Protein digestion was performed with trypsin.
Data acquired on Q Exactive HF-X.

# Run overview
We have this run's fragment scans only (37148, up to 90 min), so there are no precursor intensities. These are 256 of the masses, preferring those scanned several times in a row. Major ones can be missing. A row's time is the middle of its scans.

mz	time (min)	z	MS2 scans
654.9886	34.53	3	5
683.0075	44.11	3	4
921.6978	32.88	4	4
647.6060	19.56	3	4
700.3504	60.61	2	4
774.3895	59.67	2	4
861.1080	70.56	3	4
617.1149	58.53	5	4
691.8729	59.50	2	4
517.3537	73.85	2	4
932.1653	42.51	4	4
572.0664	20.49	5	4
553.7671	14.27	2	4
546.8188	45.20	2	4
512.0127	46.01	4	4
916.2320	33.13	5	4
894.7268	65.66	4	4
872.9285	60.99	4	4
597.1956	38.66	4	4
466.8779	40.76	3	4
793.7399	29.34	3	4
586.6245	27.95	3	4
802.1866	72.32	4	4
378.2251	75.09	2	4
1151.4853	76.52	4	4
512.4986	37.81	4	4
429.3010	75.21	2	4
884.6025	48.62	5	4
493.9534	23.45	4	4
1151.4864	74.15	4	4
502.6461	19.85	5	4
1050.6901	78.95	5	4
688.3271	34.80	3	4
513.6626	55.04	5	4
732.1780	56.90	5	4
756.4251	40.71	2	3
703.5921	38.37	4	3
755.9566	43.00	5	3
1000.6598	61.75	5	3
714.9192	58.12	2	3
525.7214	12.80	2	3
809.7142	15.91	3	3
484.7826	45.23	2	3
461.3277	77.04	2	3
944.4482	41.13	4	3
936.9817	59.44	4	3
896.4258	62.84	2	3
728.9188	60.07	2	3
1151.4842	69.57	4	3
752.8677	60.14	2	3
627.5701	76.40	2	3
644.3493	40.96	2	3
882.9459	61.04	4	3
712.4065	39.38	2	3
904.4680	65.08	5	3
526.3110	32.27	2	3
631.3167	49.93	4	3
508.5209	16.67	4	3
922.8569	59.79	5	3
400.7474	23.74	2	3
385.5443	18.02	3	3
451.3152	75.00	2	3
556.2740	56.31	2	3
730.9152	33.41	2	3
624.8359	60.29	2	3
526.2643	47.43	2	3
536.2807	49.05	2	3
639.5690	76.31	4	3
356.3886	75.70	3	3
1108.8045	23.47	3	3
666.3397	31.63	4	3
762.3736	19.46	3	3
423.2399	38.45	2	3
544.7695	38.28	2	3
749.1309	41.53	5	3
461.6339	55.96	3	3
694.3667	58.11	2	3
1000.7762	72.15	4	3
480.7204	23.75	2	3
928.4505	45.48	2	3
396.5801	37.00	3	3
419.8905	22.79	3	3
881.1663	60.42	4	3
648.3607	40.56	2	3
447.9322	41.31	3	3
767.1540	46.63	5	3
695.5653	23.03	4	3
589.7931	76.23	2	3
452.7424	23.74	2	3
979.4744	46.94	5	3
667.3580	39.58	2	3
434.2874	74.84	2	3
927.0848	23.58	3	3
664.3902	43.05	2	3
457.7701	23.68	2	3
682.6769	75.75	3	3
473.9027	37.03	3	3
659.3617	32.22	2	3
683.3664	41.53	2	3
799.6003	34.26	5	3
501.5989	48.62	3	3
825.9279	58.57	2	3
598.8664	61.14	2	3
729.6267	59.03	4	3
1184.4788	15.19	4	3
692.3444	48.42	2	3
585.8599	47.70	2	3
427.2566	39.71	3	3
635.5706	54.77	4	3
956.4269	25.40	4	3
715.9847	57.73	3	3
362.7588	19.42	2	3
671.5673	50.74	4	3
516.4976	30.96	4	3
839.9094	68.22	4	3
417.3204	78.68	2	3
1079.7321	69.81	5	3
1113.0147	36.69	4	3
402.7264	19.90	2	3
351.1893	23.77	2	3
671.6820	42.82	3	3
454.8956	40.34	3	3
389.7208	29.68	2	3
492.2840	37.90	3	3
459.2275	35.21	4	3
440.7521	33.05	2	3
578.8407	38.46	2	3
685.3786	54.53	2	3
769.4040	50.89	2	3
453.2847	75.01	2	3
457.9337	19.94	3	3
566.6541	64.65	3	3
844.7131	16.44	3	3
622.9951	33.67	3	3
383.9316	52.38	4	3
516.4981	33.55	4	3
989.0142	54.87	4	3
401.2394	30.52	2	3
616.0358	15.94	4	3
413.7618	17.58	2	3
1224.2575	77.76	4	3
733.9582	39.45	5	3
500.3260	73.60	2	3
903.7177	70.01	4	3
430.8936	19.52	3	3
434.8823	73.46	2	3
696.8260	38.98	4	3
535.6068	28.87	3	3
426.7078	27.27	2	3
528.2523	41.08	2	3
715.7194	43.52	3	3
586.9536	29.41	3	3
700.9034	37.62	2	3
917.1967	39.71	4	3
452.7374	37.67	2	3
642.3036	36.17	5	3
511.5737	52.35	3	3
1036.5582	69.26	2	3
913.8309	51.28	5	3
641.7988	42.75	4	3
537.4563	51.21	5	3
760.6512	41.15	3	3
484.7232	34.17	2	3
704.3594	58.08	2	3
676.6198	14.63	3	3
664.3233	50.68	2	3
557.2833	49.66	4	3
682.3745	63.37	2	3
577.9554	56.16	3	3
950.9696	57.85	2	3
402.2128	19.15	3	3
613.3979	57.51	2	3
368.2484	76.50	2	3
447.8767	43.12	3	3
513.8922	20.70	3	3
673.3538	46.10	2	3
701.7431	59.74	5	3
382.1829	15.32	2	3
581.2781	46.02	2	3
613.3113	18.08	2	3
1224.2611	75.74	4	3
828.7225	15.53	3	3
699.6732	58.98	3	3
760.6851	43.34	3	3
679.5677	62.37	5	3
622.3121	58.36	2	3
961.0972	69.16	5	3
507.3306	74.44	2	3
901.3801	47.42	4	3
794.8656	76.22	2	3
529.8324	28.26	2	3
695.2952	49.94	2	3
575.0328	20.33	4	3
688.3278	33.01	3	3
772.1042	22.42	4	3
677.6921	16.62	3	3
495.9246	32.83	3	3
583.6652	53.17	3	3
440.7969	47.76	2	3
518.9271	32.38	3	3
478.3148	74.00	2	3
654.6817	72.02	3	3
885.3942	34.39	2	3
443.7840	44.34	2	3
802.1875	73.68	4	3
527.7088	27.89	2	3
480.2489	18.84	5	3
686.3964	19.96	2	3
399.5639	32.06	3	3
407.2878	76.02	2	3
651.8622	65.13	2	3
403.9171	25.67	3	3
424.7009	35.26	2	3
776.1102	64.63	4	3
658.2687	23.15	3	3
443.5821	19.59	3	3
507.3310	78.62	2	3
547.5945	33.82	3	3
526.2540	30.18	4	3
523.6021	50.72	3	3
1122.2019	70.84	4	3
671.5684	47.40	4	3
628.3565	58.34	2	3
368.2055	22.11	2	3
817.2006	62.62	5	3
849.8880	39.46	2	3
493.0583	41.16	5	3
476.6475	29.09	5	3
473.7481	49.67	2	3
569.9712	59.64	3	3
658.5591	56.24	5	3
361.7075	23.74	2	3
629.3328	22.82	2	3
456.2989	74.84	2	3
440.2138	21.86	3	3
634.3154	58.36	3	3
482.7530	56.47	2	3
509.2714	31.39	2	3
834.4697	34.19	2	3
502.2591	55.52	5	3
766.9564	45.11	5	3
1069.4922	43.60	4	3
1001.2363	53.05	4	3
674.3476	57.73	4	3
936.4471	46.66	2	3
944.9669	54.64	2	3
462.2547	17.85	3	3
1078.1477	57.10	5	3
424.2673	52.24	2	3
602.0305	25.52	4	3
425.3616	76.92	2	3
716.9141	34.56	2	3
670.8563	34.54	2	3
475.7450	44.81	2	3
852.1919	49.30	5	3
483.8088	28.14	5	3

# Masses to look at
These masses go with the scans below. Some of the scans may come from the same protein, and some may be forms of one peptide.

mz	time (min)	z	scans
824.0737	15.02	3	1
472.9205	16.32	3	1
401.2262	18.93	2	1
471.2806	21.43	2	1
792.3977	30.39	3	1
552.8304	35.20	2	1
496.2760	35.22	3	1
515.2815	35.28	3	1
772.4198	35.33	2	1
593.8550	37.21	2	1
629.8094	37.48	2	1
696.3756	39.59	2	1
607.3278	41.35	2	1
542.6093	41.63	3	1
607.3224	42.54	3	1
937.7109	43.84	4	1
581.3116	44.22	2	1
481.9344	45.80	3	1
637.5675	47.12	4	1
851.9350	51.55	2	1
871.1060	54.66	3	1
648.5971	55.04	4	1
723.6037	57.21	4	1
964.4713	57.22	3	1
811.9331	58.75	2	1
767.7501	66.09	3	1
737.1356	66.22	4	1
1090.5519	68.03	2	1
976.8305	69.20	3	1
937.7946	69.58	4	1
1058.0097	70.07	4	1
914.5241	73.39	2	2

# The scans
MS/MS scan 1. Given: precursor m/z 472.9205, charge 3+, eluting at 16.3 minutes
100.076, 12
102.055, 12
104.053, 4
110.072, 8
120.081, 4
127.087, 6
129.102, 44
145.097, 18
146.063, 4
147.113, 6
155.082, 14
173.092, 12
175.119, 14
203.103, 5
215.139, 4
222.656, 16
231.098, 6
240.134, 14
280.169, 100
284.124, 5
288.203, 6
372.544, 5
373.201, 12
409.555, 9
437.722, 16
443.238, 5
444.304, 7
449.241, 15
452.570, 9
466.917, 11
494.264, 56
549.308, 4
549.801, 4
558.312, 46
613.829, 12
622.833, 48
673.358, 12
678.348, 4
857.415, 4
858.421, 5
Top candidate: QVTTLEAENQRK (highly likely, 90%)
What each peak is:
* 102.06 = immonium E
* 129.10 = y1-18
* 147.11 = y1
* 373.20 = y6^2+
* 437.72 = y7^2+
* 466.92 = parent-18^3+
* 494.26 = y8^2+
* 857.42 = y7-17

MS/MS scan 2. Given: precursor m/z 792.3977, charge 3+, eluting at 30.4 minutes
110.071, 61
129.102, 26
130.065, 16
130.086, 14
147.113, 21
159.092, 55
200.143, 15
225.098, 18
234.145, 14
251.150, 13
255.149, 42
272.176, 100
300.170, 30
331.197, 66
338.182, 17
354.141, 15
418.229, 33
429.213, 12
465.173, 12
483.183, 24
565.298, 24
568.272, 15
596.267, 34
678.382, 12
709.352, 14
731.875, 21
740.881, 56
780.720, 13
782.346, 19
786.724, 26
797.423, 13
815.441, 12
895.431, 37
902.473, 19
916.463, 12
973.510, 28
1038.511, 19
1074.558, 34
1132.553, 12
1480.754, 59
Top candidate: WLEESHIPATHTASHIFSPSK (almost certain, 99%)
What each peak is:
* 110.07 = immonium H
* 129.10 = y1-18
* 130.09 = y1-17
* 147.11 = y1
* 159.09 = immonium W
* 225.10 = int SH
* 234.15 = y2
* 251.15 = int HI
* 272.18 = a2
* 300.17 = b2
* 331.20 = y3
* 338.18 = int SHI
* 354.14 = int ESH
* 418.23 = y4
* 429.21 = b3
* 483.18 = int EESH
* 565.30 = y5
* 678.38 = y6
* 731.88 = y14-18^2+
* 740.88 = y14^2+
* 782.35 = b6
* 786.72 = parent-17^3+
* 797.42 = y15^2+
* 815.44 = y7
* 895.43 = b7
* 902.47 = y8
* 973.51 = y9
* 1038.51 = y19^2+
* 1074.56 = y10
* 1480.75 = y14

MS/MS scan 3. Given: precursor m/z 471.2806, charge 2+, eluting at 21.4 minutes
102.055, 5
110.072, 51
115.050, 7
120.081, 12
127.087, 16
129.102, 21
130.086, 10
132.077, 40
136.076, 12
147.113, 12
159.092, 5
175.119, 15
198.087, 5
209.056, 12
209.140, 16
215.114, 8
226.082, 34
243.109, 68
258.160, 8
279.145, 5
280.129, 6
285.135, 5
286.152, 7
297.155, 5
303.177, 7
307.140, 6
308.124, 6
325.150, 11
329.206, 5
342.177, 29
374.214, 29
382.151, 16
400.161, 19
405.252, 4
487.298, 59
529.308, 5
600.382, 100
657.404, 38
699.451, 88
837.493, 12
Top candidate: NQVIIAAGR (almost certain, 99%)
What each peak is:
* 175.12 = y1
* 215.11 = a2
* 226.08 = b2-17
* 243.11 = b2
* 286.15 = y3-17
* 303.18 = y3
* 325.15 = b3-17
* 342.18 = b3
* 374.21 = y4
* 487.30 = y5
* 600.38 = y6
* 699.45 = y7

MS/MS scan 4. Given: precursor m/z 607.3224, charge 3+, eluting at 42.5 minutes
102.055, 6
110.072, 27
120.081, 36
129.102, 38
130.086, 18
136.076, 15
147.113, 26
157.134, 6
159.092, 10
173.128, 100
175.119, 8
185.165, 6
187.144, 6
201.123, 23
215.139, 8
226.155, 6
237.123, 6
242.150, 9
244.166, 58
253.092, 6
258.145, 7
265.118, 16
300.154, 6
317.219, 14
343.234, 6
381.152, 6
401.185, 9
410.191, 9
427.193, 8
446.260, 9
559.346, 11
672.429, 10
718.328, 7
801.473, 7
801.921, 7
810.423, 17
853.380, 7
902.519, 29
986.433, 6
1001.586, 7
Top candidate: SLGAHDHTVTEILEGLK (almost certain, 99%)
What each peak is:
* 102.06 = immonium E
* 110.07 = immonium H
* 129.10 = y1-18
* 130.09 = y1-17
* 147.11 = y1
* 173.13 = a2
* 201.12 = b2
* 242.15 = int LGA
* 253.09 = int HD
* 258.15 = b3
* 300.15 = int LEG
* 317.22 = y3
* 381.15 = int GAHD
* 401.19 = b8-18^2+
* 410.19 = b8^2+
* 446.26 = y4
* 559.35 = y5
* 672.43 = y6
* 718.33 = b7
* 801.47 = y7
* 810.42 = y15^2+
* 902.52 = y8
* 1001.59 = y9

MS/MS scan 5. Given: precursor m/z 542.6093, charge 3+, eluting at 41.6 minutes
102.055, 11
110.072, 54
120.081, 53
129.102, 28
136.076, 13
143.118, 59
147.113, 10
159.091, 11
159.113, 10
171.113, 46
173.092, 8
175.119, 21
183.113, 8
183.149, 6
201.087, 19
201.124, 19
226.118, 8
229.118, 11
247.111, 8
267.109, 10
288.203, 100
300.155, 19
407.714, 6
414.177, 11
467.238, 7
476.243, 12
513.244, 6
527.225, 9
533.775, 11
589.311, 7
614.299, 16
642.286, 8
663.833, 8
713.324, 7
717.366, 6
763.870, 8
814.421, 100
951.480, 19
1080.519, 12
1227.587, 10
Top candidate: VAEVFEHPQWDLR (almost certain, 99%)
What each peak is:
* 102.06 = immonium E
* 110.07 = immonium H
* 120.08 = immonium F
* 143.12 = a2
* 159.09 = immonium W
* 171.11 = b2
* 173.09 = int AE-28
* 175.12 = y1
* 201.09 = int AE
* 201.12 = int EV-28
* 226.12 = int PQ
* 229.12 = int EV
* 267.11 = int EH
* 288.20 = y2
* 300.16 = b3
* 407.71 = y6^2+
* 414.18 = int FEH
* 467.24 = y7-18^2+
* 476.24 = y7^2+
* 513.24 = int VFEH
* 527.23 = int PQWD
* 589.31 = y4
* 614.30 = y9^2+
* 663.83 = y10^2+
* 717.37 = y5
* 763.87 = y12^2+
* 814.42 = y6
* 951.48 = y7
* 1080.52 = y8
* 1227.59 = y9

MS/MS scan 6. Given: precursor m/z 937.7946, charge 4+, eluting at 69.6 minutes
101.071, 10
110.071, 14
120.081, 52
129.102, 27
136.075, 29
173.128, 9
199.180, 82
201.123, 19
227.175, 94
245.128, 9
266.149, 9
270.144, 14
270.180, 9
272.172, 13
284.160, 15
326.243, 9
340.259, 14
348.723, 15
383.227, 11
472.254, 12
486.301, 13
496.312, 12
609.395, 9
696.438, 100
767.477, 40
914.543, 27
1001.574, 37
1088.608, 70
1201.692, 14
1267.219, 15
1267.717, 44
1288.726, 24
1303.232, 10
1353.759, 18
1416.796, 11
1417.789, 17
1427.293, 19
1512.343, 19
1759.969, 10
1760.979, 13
Top candidate: LLLSTVVGLFTAPGLHLKQPFVQSLSSFAPITLPR (highly likely, 90%)
What each peak is:
* 101.07 = immonium Q
* 110.07 = immonium H
* 120.08 = immonium F
* 173.13 = int LS-28
* 199.18 = a2
* 201.12 = int LS
* 227.18 = b2
* 245.13 = int PF
* 270.14 = int TAP
* 270.18 = int VGL
* 272.17 = y2
* 340.26 = b3
* 348.72 = y6^2+
* 383.23 = int APIT
* 472.25 = int QPFV
* 486.30 = y4
* 609.40 = b6-18
* 696.44 = y6
* 767.48 = y7
* 914.54 = y8
* 1001.57 = y9
* 1088.61 = y10
* 1201.69 = y11
* 1267.22 = y23^2+
* 1267.72 = y23^2+ M+1
* 1288.73 = y12
* 1759.97 = y16
* 1760.98 = y16 M+1

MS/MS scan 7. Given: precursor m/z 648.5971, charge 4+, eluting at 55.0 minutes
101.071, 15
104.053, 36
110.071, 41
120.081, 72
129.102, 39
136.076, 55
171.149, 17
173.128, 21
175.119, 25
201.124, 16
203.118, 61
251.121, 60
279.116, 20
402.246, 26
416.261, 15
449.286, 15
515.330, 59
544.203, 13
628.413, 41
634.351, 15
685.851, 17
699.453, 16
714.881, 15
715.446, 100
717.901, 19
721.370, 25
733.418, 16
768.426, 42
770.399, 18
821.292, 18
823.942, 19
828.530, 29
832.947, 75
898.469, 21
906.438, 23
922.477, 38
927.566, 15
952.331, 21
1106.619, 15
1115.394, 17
Top candidate: VVLHPDFNIQSYNHDIALVQLR (highly likely, 90%)
What each peak is:
* 101.07 = immonium Q
* 110.07 = immonium H
* 120.08 = immonium F
* 136.08 = immonium Y
* 171.15 = a2
* 175.12 = y1
* 416.26 = y3
* 449.29 = b4
* 515.33 = y4
* 628.41 = y5
* 699.45 = y6
* 714.88 = y12^2+
* 770.40 = y13-17^2+
* 922.48 = b8
* 927.57 = y8

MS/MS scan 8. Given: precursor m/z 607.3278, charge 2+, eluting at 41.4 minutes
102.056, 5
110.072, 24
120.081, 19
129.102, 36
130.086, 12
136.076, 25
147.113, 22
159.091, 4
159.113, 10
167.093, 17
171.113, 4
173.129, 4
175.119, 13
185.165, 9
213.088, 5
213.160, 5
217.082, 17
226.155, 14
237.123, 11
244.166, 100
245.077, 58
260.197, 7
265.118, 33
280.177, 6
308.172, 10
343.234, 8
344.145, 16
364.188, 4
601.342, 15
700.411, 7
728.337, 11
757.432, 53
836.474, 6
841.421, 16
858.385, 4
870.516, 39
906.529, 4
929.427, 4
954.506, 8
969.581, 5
Top candidate: DEVLGVNIQAR (almost certain, 99%)
What each peak is:
* 102.06 = immonium E
* 175.12 = y1
* 217.08 = a2
* 245.08 = b2
* 344.15 = b3
* 601.34 = y5
* 700.41 = y6
* 757.43 = y7
* 870.52 = y8
* 969.58 = y9

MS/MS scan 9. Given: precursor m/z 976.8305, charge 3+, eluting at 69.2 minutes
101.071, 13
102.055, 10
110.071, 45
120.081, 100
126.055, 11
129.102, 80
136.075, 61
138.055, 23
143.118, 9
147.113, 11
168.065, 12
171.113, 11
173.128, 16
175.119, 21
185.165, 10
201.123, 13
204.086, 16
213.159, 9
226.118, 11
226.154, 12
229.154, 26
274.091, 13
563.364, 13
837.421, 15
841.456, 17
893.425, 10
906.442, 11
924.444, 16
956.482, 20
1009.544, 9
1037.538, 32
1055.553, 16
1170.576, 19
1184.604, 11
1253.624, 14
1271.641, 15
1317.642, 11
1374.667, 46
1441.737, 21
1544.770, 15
Top candidate: [-17.0265]-QNIRDNISLFSLGIGFDVDYDFLKR (almost certain, 99%)
What each peak is:
* 101.07 = immonium Q
* 120.08 = immonium F
* 136.08 = immonium Y
* 143.12 = int LG-28
* 171.11 = int LG
* 173.13 = int IS-28
* 175.12 = y1
* 201.12 = int IS
* 563.36 = y4
* 837.42 = b7
* 841.46 = y6
* 906.44 = b8-18
* 924.44 = b8
* 956.48 = y7
* 1009.54 = a9
* 1037.54 = b9
* 1055.55 = y8
* 1170.58 = y9
* 1184.60 = b10
* 1253.62 = b11-18
* 1271.64 = b11
* 1317.64 = y10
* 1374.67 = y11
* 1441.74 = b13
* 1544.77 = y13

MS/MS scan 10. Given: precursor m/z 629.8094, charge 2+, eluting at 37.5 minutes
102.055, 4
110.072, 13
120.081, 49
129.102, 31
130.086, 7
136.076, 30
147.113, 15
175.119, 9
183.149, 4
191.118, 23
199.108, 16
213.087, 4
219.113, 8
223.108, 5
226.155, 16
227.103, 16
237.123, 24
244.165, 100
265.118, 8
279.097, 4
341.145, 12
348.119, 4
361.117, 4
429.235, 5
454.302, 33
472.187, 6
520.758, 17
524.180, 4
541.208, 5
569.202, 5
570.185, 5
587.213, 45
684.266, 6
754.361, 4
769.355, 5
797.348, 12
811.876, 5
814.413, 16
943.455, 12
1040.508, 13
Top candidate: FAPENMDPIPK (almost certain, 99%)
What each peak is:
* 102.06 = immonium E
* 120.08 = immonium F
* 129.10 = y1-18
* 130.09 = y1-17
* 147.11 = y1
* 191.12 = a2
* 199.11 = int PE-28
* 213.09 = int DP
* 219.11 = b2
* 226.16 = y2-18
* 227.10 = int PE
* 244.17 = y2
* 341.15 = int PEN
* 361.12 = int NMD
* 454.30 = y4
* 472.19 = int PENM
* 520.76 = y9^2+
* 587.21 = int PENMD
* 684.27 = int PENMDP
* 814.41 = y7
* 943.46 = y8
* 1040.51 = y9

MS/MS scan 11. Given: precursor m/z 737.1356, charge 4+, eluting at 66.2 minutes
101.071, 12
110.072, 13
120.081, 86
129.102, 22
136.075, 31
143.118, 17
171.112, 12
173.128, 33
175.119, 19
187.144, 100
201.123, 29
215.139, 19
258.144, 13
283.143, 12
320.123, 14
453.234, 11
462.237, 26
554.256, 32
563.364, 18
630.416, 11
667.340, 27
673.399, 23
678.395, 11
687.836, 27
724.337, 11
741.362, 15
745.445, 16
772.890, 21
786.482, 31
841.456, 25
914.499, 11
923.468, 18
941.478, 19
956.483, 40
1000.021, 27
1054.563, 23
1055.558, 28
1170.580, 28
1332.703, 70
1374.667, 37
Relative to scan 9, this peptide measures about 17.04 Da heavier. Shared peaks include that scan's y1, y4, y6, y7, y8, y9 and y11. Shifted by that mass: scan 9's b8 to 941.48, b9 to 1054.56.
Top candidate: QNIRDNISLFSLGIGFDVDYDFLKR (almost certain, 99%)
What each peak is:
* 101.07 = a1
* 120.08 = immonium F
* 136.08 = immonium Y
* 143.12 = int LG-28
* 171.11 = int LG
* 173.13 = int IS-28
* 175.12 = y1
* 201.12 = int IS
* 258.14 = int SLG
* 320.12 = int GFD
* 462.24 = b8-18^2+
* 563.36 = y4
* 678.40 = y5
* 687.84 = y11^2+
* 724.34 = b6-17
* 741.36 = b6
* 772.89 = y13^2+
* 841.46 = y6
* 923.47 = b8-18
* 941.48 = b8
* 956.48 = y7
* 1054.56 = b9
* 1055.56 = y8
* 1170.58 = y9
* 1374.67 = y11

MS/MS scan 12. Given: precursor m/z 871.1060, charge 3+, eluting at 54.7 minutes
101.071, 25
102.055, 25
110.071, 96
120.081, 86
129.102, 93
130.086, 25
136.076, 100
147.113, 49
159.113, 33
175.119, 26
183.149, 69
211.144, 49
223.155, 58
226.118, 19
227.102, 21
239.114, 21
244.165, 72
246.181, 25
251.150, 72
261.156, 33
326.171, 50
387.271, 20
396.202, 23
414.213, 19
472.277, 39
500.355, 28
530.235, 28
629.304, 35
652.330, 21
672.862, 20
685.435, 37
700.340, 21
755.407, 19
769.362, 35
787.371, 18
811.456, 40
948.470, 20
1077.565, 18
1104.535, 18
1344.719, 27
Top candidate: HLYVLEFSDYPGIHEPLEPEVK (highly likely, 90%)
What each peak is:
* 102.06 = immonium E
* 110.07 = immonium H
* 120.08 = immonium F
* 129.10 = y1-18
* 130.09 = y1-17
* 136.08 = immonium Y
* 147.11 = y1
* 183.15 = int PL-28
* 211.14 = int PL
* 223.16 = a2
* 227.10 = int EP
* 246.18 = y2
* 251.15 = b2
* 326.17 = int PEV
* 396.20 = b3-18
* 414.21 = b3
* 472.28 = y4
* 672.86 = y12^2+
* 755.41 = b6
* 811.46 = y7
* 1077.57 = y9
* 1104.54 = b9
* 1344.72 = y12

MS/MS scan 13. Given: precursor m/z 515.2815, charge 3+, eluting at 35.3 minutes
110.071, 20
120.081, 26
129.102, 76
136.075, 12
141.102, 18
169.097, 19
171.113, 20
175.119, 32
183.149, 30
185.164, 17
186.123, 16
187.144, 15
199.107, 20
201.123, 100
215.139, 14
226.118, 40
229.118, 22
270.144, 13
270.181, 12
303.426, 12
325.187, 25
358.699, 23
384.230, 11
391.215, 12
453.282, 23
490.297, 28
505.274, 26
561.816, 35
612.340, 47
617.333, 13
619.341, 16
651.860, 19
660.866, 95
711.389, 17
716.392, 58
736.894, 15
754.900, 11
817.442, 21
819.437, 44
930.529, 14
Top candidate: DLEAK[+57.0215]LTPETLTR (about even, 60%); DLE[+57.0215]AKLTPETLTR (less likely, 15%); anything else (less likely, 25%)
What each peak is (first sequence):
* 175.12 = y1
* 186.12 = y3-18^2+
* 201.12 = a2
* 229.12 = b2
* 358.70 = y6^2+
* 490.30 = y4
* 619.34 = y5
* 716.39 = y6
* 817.44 = y7
* 930.53 = y8

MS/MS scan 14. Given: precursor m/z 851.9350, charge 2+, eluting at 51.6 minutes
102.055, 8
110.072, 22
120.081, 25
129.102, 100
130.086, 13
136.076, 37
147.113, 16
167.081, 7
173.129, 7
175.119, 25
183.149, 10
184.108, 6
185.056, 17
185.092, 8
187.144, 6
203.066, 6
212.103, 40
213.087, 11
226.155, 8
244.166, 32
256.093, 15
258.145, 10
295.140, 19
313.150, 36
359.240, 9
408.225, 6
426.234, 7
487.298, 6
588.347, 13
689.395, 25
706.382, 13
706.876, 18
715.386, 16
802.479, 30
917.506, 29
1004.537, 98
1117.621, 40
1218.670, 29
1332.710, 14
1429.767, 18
Top candidate: DSAPNTLSDLTTQALR (almost certain, 99%)
What each peak is:
* 175.12 = y1
* 184.11 = int PN-28
* 185.06 = b2-18
* 203.07 = b2
* 212.10 = int PN
* 256.09 = b3-18
* 295.14 = int PNT-18
* 313.15 = int PNT
* 359.24 = y3
* 426.23 = int PNTL
* 487.30 = y4
* 588.35 = y5
* 689.40 = y6
* 706.38 = y13-18^2+
* 706.88 = y13-17^2+
* 715.39 = y13^2+
* 802.48 = y7
* 917.51 = y8
* 1004.54 = y9
* 1117.62 = y10
* 1218.67 = y11
* 1332.71 = y12
* 1429.77 = y13

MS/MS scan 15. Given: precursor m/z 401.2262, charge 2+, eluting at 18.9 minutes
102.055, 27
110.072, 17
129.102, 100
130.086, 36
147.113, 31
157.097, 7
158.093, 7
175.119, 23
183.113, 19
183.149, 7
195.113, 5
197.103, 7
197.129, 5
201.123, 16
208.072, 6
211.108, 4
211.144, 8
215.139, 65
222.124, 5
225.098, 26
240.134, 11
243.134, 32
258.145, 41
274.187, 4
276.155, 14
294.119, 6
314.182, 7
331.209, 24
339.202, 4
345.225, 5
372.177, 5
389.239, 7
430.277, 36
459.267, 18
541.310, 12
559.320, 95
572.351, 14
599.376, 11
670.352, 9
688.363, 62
Top candidate: LEEVGVR (highly likely, 95%)
What each peak is:
* 102.06 = immonium E
* 129.10 = int VG-28
* 157.10 = int VG
* 158.09 = y1-17
* 175.12 = y1
* 215.14 = a2
* 243.13 = b2
* 274.19 = y2
* 314.18 = y3-17
* 331.21 = y3
* 372.18 = b3
* 430.28 = y4
* 541.31 = y5-18
* 559.32 = y5
* 670.35 = y6-18
* 688.36 = y6

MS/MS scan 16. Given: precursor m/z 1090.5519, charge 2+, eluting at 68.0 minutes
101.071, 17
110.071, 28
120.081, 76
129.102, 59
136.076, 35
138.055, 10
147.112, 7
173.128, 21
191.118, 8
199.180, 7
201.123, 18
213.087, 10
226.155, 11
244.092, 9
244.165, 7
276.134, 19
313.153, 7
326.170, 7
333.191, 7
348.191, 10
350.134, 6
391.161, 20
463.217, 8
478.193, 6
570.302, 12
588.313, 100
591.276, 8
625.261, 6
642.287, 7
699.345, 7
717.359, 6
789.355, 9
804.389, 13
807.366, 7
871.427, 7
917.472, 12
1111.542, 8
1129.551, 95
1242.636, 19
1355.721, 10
Top candidate: SIFQDSFLIPDISEPGTWK (almost certain, 99%)
What each peak is:
* 101.07 = immonium Q
* 120.08 = immonium F
* 129.10 = y1-18
* 147.11 = y1
* 173.13 = a2
* 201.12 = b2
* 213.09 = int PD
* 244.09 = int QD
* 276.13 = int FQ
* 326.17 = int IPD
* 333.19 = y2
* 348.19 = b3
* 350.13 = int DSF
* 391.16 = int FQD
* 463.22 = int DSFL
* 478.19 = int FQDS
* 570.30 = y5-18
* 588.31 = y5
* 591.28 = b5
* 699.35 = y6-18
* 717.36 = y6
* 804.39 = y7
* 807.37 = b7-18
* 917.47 = y8
* 1111.54 = y10-18
* 1129.55 = y10
* 1242.64 = y11
* 1355.72 = y12

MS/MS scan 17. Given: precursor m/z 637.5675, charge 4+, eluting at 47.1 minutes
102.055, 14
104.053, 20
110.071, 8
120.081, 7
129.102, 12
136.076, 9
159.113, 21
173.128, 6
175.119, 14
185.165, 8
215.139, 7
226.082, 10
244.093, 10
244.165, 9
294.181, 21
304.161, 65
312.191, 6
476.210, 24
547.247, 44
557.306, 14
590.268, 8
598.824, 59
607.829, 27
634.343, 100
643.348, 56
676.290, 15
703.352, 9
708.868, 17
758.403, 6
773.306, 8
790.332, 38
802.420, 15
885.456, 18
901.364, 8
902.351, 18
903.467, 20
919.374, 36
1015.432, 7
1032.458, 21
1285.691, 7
Top candidate: SLDHHIVTPLTAMVIENEAGDER (almost certain, 99%)
What each peak is:
* 102.06 = immonium E
* 104.05 = immonium M
* 110.07 = immonium H
* 173.13 = a2
* 175.12 = y1
* 215.14 = int LT
* 226.08 = int EN-18
* 244.09 = int EN
* 294.18 = int TPL-18
* 304.16 = y2
* 312.19 = int TPL
* 476.21 = y4
* 547.25 = y5
* 557.31 = b10^2+
* 590.27 = b5
* 598.82 = b11-18^2+
* 607.83 = b11^2+
* 634.34 = b12-18^2+
* 643.35 = b12^2+
* 676.29 = y6
* 703.35 = b6
* 708.87 = b13^2+
* 758.40 = b14^2+
* 773.31 = y7-17
* 790.33 = y7
* 802.42 = b7
* 885.46 = b8-18
* 901.36 = y8-18
* 902.35 = y8-17
* 903.47 = b8
* 919.37 = y8
* 1015.43 = y9-17
* 1032.46 = y9
* 1285.69 = b12

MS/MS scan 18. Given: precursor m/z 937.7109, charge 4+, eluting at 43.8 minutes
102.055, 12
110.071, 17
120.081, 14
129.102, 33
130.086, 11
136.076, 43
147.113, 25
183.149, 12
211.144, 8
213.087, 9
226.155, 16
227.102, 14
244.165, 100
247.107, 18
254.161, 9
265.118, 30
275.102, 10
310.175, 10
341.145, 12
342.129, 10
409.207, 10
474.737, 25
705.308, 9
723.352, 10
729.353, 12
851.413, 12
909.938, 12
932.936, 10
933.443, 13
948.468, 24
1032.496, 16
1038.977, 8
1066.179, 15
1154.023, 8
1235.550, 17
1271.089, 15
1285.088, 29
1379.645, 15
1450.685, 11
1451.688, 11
Top candidate: LPENVTPEEQHKVTSVDGHSLASSNTDFAFSLYK (about even, 60%); anything else (about even, 40%)
What each peak is:
* 102.06 = immonium E
* 110.07 = immonium H
* 120.08 = immonium F
* 129.10 = y1-18
* 130.09 = y1-17
* 136.08 = immonium Y
* 147.11 = y1
* 183.15 = a2
* 211.14 = b2
* 310.18 = y2
* 341.15 = int PEN
* 933.44 = parent-17^4+
* 1379.65 = y12
* 1450.69 = y13
* 1451.69 = y13 M+1

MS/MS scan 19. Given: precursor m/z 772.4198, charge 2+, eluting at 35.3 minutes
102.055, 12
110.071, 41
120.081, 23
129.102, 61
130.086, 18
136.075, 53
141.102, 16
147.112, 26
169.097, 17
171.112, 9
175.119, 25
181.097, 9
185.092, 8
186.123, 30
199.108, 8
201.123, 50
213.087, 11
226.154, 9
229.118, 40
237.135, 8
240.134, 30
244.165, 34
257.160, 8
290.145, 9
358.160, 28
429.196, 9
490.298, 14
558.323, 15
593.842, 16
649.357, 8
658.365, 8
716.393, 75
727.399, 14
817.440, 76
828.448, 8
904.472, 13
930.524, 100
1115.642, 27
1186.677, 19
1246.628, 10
Top candidate: DLEAK[+57.0215]LTPETLTR (highly likely, 90%)
What each peak is:
* 102.06 = immonium E
* 171.11 = int TP-28
* 175.12 = y1
* 181.10 = int TP-18
* 199.11 = int TP
* 201.12 = a2
* 229.12 = b2
* 257.16 = int AK[+57.0215]
* 358.16 = b3
* 429.20 = b4
* 490.30 = y4
* 558.32 = y9^2+
* 593.84 = y10^2+
* 649.36 = y11-18^2+
* 658.37 = y11^2+
* 716.39 = y6
* 727.40 = b6
* 817.44 = y7
* 828.45 = b7
* 930.52 = y8
* 1115.64 = y9
* 1186.68 = y10

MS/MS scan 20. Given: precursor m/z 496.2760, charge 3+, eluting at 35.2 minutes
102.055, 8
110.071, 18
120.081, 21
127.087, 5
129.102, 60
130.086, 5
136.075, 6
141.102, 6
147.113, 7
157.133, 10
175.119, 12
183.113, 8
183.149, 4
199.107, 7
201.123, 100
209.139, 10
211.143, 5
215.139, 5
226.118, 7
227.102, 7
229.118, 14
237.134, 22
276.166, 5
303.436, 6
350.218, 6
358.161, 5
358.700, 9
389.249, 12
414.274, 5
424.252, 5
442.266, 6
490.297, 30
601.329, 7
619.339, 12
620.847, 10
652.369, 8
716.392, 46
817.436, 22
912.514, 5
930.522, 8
Relative to scan 19, the neutral mass is about 57.02 Da lighter. Shared peaks include scan 19's b2, b3, y1, y4, y6, y7 and y8.
Top candidate: DLEAKLTPETLTR (almost certain, 99%)
What each peak is:
* 102.06 = immonium E
* 175.12 = y1
* 199.11 = int TP
* 201.12 = a2
* 215.14 = int LT
* 227.10 = int PE
* 229.12 = b2
* 276.17 = y2
* 358.16 = b3
* 358.70 = y6^2+
* 389.25 = y3
* 442.27 = int LEAK
* 490.30 = y4
* 601.33 = y5-18
* 619.34 = y5
* 620.85 = y11-18^2+
* 652.37 = b6-18
* 716.39 = y6
* 817.44 = y7
* 912.51 = y8-18
* 930.52 = y8

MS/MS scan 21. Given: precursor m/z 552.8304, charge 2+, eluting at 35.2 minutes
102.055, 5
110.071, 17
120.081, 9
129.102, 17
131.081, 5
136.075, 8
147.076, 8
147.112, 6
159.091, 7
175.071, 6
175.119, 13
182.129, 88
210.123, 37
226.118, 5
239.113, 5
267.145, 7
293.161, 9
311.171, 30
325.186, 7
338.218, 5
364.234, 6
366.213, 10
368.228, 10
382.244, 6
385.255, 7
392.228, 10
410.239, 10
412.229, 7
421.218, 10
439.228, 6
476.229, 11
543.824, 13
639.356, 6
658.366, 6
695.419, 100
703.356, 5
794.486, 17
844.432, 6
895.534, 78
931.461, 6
Top candidate: unassigned

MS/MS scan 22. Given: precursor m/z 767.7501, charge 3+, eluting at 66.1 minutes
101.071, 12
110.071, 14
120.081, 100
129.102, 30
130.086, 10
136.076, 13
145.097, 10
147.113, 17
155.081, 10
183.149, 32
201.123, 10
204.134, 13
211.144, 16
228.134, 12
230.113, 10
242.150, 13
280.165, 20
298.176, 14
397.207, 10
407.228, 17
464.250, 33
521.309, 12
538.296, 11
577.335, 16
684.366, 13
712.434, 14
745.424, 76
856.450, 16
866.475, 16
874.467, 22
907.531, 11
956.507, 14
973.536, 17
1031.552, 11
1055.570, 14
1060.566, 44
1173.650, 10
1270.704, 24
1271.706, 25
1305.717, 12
Top candidate: LQGGLSQLSFPLSVEPALGPYK (highly likely, 90%)
What each peak is:
* 101.07 = immonium Q
* 120.08 = immonium F
* 129.10 = y1-18
* 130.09 = y1-17
* 136.08 = immonium Y
* 147.11 = y1
* 155.08 = int GP
* 183.15 = int PL-28
* 201.12 = int LS
* 211.14 = int PL
* 228.13 = int GGL
* 242.15 = b2
* 280.17 = int PLS-18
* 298.18 = int PLS
* 397.21 = int VEPA
* 407.23 = y3
* 464.25 = y4
* 538.30 = b6-18
* 577.34 = y5
* 684.37 = b7
* 745.42 = y7
* 856.45 = y8-18
* 866.48 = b9-18
* 874.47 = y8
* 956.51 = y9-17
* 973.54 = y9
* 1031.55 = b10
* 1060.57 = y10
* 1173.65 = y11
* 1270.70 = y12
* 1271.71 = y12 M+1

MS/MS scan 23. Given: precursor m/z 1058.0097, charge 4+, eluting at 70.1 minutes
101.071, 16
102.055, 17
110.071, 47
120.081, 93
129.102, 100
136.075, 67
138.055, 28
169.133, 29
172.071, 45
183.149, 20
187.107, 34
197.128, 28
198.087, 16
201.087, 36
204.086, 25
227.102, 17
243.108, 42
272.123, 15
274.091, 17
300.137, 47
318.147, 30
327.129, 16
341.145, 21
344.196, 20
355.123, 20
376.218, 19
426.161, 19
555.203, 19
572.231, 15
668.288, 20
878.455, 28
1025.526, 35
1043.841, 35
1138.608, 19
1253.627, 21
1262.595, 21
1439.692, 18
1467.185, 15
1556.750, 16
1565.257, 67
Top candidate: no confident match

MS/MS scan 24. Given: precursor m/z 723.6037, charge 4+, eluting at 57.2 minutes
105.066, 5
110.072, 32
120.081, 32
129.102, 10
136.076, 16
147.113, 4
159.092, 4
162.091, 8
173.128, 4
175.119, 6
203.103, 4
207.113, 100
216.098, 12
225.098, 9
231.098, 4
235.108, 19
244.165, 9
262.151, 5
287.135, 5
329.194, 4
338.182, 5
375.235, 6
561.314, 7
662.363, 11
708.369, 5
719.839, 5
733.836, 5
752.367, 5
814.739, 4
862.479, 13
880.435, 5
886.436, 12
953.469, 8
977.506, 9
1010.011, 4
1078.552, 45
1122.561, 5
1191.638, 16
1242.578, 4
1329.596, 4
Top candidate: SFSQAQSHIFVEDSHITDSLTWLSR (almost certain, 99%)
What each peak is:
* 110.07 = immonium H
* 120.08 = immonium F
* 159.09 = immonium W
* 175.12 = y1
* 207.11 = a2
* 216.10 = int SQ
* 225.10 = int SH
* 235.11 = b2
* 262.15 = y2
* 287.14 = int SQA
* 338.18 = int SHI
* 375.24 = y3
* 561.31 = y4
* 662.36 = y5
* 708.37 = y12^2+
* 814.74 = y21^3+
* 862.48 = y7
* 886.44 = y23^3+
* 953.47 = y16^2+
* 977.51 = y8
* 1010.01 = y17^2+
* 1078.55 = y9
* 1191.64 = y10

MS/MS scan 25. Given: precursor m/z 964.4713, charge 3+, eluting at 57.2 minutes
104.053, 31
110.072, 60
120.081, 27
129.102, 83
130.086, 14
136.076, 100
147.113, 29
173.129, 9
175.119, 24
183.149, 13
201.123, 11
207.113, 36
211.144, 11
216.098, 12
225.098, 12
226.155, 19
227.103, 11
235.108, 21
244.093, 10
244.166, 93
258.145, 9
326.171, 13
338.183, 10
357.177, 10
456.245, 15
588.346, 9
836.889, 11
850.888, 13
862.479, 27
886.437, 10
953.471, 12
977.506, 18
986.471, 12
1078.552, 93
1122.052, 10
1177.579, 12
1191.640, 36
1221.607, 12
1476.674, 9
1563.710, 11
The same neutral mass as scan 24, at another charge and at about the same time. Shared peaks include scan 24's b2, y1, y7, y8, y9, y10, y16^2+ and y23^3+.
Top candidate: SFSQAQSHIFVEDSHITDSLTWLSR (highly likely, 90%)
What each peak is:
* 110.07 = immonium H
* 120.08 = immonium F
* 173.13 = int SL-28
* 175.12 = y1
* 201.12 = int SL
* 207.11 = a2
* 216.10 = int SQ
* 225.10 = int SH
* 235.11 = b2
* 338.18 = int SHI
* 850.89 = b15^2+
* 862.48 = y7
* 886.44 = y23^3+
* 953.47 = y16^2+
* 977.51 = y8
* 986.47 = b9
* 1078.55 = y9
* 1122.05 = y19^2+
* 1177.58 = y20-17^2+
* 1191.64 = y10
* 1221.61 = y21^2+
* 1476.67 = b13
* 1563.71 = b14

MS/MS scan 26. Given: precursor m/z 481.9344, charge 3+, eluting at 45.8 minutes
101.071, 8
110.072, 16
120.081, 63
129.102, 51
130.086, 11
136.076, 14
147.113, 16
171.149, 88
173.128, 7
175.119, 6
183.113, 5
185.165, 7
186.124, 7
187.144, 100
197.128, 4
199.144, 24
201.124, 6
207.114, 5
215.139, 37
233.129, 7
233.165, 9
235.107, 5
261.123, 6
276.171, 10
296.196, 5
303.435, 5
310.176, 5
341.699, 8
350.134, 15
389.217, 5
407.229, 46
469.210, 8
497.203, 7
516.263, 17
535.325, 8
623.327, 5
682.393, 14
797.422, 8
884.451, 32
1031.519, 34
Top candidate: VVTLFSDFKPYK (almost certain, 99%)
What each peak is:
* 120.08 = immonium F
* 129.10 = y1-18
* 130.09 = y1-17
* 136.08 = immonium Y
* 147.11 = y1
* 171.15 = a2
* 173.13 = int VT-28
* 183.11 = int VT-18
* 187.14 = int TL-28
* 197.13 = int TL-18
* 199.14 = b2
* 201.12 = int VT
* 207.11 = int FS-28
* 215.14 = int TL
* 233.13 = int PY-28
* 235.11 = int FS
* 261.12 = int PY
* 276.17 = int FK
* 310.18 = y2
* 341.70 = y5^2+
* 350.13 = int FSD
* 389.22 = y3-18
* 407.23 = y3
* 497.20 = int FSDF
* 516.26 = y8^2+
* 535.33 = y4
* 623.33 = y10^2+
* 682.39 = y5
* 797.42 = y6
* 884.45 = y7
* 1031.52 = y8

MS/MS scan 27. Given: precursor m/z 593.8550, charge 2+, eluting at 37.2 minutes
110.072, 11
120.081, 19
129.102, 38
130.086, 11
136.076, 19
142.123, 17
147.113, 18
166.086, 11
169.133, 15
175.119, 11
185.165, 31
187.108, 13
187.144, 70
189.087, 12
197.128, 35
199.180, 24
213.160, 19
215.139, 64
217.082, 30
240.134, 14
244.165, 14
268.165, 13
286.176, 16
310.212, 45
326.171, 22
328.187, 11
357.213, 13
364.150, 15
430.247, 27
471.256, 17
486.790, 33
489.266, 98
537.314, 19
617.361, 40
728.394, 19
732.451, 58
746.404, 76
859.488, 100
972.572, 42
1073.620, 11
Top candidate: LTIIEKPTGSK (almost certain, 99%)
What each peak is:
* 129.10 = y1-18
* 130.09 = y1-17
* 147.11 = y1
* 187.14 = a2
* 197.13 = b2-18
* 215.14 = b2
* 310.21 = b3-18
* 430.25 = y8^2+
* 471.26 = y5-18
* 486.79 = y9^2+
* 489.27 = y5
* 537.31 = y10^2+
* 617.36 = y6
* 728.39 = y7-18
* 746.40 = y7
* 859.49 = y8
* 972.57 = y9
* 1073.62 = y10

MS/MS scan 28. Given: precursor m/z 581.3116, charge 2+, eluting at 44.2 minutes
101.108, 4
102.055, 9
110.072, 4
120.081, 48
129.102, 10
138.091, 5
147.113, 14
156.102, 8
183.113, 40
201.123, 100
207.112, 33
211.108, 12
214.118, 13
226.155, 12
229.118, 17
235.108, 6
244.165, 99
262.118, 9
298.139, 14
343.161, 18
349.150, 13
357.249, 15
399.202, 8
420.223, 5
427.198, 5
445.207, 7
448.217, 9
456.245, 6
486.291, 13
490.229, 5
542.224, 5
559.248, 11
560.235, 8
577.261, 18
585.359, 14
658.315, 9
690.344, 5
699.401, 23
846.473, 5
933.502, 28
Top candidate: EVSFNVEIPK (almost certain, 99%)
What each peak is:
* 101.11 = immonium K
* 102.06 = a1
* 120.08 = immonium F
* 129.10 = y1-18
* 147.11 = y1
* 201.12 = a2
* 207.11 = int SF-28
* 211.11 = b2-18
* 214.12 = int NV
* 226.16 = y2-18
* 229.12 = b2
* 235.11 = int SF
* 244.17 = y2
* 262.12 = int FN
* 298.14 = b3-18
* 343.16 = int NVE
* 349.15 = int SFN
* 357.25 = y3
* 445.21 = b4-18
* 448.22 = int VSFN
* 456.25 = int NVEI
* 486.29 = y4
* 490.23 = int FNVE
* 559.25 = b5-18
* 560.24 = b5-17
* 577.26 = b5
* 585.36 = y5
* 658.32 = b6-18
* 699.40 = y6
* 846.47 = y7
* 933.50 = y8

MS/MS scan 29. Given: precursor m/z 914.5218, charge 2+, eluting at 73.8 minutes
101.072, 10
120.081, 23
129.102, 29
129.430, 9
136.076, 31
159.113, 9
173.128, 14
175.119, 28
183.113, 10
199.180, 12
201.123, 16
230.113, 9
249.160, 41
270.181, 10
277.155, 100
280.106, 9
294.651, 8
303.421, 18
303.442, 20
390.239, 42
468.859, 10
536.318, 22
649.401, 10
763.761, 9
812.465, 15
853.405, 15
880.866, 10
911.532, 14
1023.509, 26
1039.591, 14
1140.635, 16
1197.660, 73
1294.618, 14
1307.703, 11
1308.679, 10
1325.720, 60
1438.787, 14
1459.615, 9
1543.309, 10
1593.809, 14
Top candidate: LYLIQGTQVYIFLTR (almost certain, 99%)
What each peak is:
* 101.07 = immonium Q
* 120.08 = immonium F
* 136.08 = immonium Y
* 175.12 = y1
* 230.11 = int TQ
* 249.16 = a2
* 277.16 = b2
* 390.24 = b3
* 536.32 = y4
* 649.40 = y5
* 812.47 = y6
* 911.53 = y7
* 1039.59 = y8
* 1140.64 = y9
* 1197.66 = y10
* 1307.70 = y11-18
* 1325.72 = y11

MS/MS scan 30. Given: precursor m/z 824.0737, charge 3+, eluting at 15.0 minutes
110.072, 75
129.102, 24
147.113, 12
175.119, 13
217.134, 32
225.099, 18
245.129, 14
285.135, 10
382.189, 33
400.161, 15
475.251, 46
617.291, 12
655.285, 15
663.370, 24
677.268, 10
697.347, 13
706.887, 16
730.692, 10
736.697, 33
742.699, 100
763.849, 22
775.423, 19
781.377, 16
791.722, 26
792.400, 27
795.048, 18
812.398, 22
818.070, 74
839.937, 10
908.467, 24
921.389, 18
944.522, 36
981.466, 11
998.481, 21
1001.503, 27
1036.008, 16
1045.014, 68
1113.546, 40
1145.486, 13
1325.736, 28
Top candidate: PFHSGEHEHSPAGRPPFKPSGSK (almost certain, 99%)
What each peak is:
* 110.07 = immonium H
* 129.10 = y1-18
* 147.11 = y1
* 217.13 = a2
* 225.10 = int HS
* 245.13 = b2
* 285.14 = int FH
* 382.19 = b3
* 475.25 = y5
* 655.29 = b6
* 663.37 = y13^2+
* 706.89 = y14^2+
* 742.70 = y21^3+
* 763.85 = b14^2+
* 775.42 = y15^2+
* 791.72 = y22^3+
* 818.07 = parent-18^3+
* 839.94 = y16^2+
* 908.47 = y17^2+
* 921.39 = b8
* 944.52 = y9
* 998.48 = b18^2+
* 1001.50 = y19^2+
* 1036.01 = y20-18^2+
* 1045.01 = y20^2+
* 1113.55 = y21^2+
* 1145.49 = b10
* 1325.74 = y13

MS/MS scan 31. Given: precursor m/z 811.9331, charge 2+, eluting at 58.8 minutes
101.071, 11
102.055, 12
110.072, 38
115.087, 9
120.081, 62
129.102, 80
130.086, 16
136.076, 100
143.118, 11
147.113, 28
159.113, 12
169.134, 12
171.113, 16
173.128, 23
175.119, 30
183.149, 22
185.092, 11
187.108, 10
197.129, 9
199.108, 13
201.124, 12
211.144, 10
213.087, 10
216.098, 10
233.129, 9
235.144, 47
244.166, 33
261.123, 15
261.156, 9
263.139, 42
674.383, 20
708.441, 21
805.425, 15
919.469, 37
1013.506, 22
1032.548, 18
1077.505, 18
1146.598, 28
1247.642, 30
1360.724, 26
Top candidate: YVLTNLNMGSELLR (almost certain, 99%)
What each peak is:
* 102.06 = immonium E
* 136.08 = immonium Y
* 175.12 = y1
* 216.10 = int TN
* 235.14 = a2
* 263.14 = b2
* 674.38 = y6
* 805.43 = y7
* 919.47 = y8
* 1032.55 = y9
* 1146.60 = y10
* 1247.64 = y11
* 1360.72 = y12

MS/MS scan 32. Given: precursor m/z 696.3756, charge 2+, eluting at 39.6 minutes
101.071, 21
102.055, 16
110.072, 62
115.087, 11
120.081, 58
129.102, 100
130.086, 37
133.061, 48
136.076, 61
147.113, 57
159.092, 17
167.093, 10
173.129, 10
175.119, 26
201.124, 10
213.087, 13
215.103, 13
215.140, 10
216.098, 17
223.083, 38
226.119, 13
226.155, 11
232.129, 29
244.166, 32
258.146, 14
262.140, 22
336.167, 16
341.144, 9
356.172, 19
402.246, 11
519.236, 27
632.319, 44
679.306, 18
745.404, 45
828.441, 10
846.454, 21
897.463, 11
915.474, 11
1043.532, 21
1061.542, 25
Top candidate: FAHYIITSQVVN (highly likely, 90%)
What each peak is:
* 101.07 = immonium Q
* 110.07 = immonium H
* 120.08 = immonium F
* 133.06 = y1
* 136.08 = immonium Y
* 215.10 = y2-17
* 215.14 = int IT
* 216.10 = int SQ
* 232.13 = y2
* 356.17 = b3
* 519.24 = b4
* 632.32 = b5
* 745.40 = b6
* 828.44 = b7-18
* 846.45 = b7
* 915.47 = b8-18
* 1043.53 = b9-18
* 1061.54 = b9

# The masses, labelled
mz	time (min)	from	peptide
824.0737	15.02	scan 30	PFHSGEHEHSPAGRPPFKPSGSK
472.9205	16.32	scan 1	QVTTLEAENQRK
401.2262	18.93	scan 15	LEEVGVR
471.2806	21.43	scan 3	NQVIIAAGR
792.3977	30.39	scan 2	WLEESHIPATHTASHIFSPSK
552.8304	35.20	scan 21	unknown
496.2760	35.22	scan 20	DLEAKLTPETLTR
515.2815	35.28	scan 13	DLEAK[+57.0215]LTPETLTR (uncertain)
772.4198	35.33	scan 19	DLEAK[+57.0215]LTPETLTR
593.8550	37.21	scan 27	LTIIEKPTGSK
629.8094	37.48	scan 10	FAPENMDPIPK
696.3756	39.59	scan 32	FAHYIITSQVVN
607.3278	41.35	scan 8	DEVLGVNIQAR
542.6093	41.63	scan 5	VAEVFEHPQWDLR
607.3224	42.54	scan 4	SLGAHDHTVTEILEGLK
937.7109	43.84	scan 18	LPENVTPEEQHKVTSVDGHSLASSNTDFAFSLYK (uncertain)
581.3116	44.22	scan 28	EVSFNVEIPK
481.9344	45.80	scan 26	VVTLFSDFKPYK
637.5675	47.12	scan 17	SLDHHIVTPLTAMVIENEAGDER
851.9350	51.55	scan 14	DSAPNTLSDLTTQALR
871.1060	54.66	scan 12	HLYVLEFSDYPGIHEPLEPEVK
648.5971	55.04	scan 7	VVLHPDFNIQSYNHDIALVQLR
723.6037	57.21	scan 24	SFSQAQSHIFVEDSHITDSLTWLSR
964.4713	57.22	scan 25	SFSQAQSHIFVEDSHITDSLTWLSR
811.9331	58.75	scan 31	YVLTNLNMGSELLR
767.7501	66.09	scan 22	LQGGLSQLSFPLSVEPALGPYK
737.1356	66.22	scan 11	QNIRDNISLFSLGIGFDVDYDFLKR
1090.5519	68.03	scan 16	SIFQDSFLIPDISEPGTWK
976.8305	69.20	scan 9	[-17.0265]-QNIRDNISLFSLGIGFDVDYDFLKR
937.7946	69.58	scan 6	LLLSTVVGLFTAPGLHLKQPFVQSLSSFAPITLPR
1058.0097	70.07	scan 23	unknown
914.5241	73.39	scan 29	LYLIQGTQVYIFLTR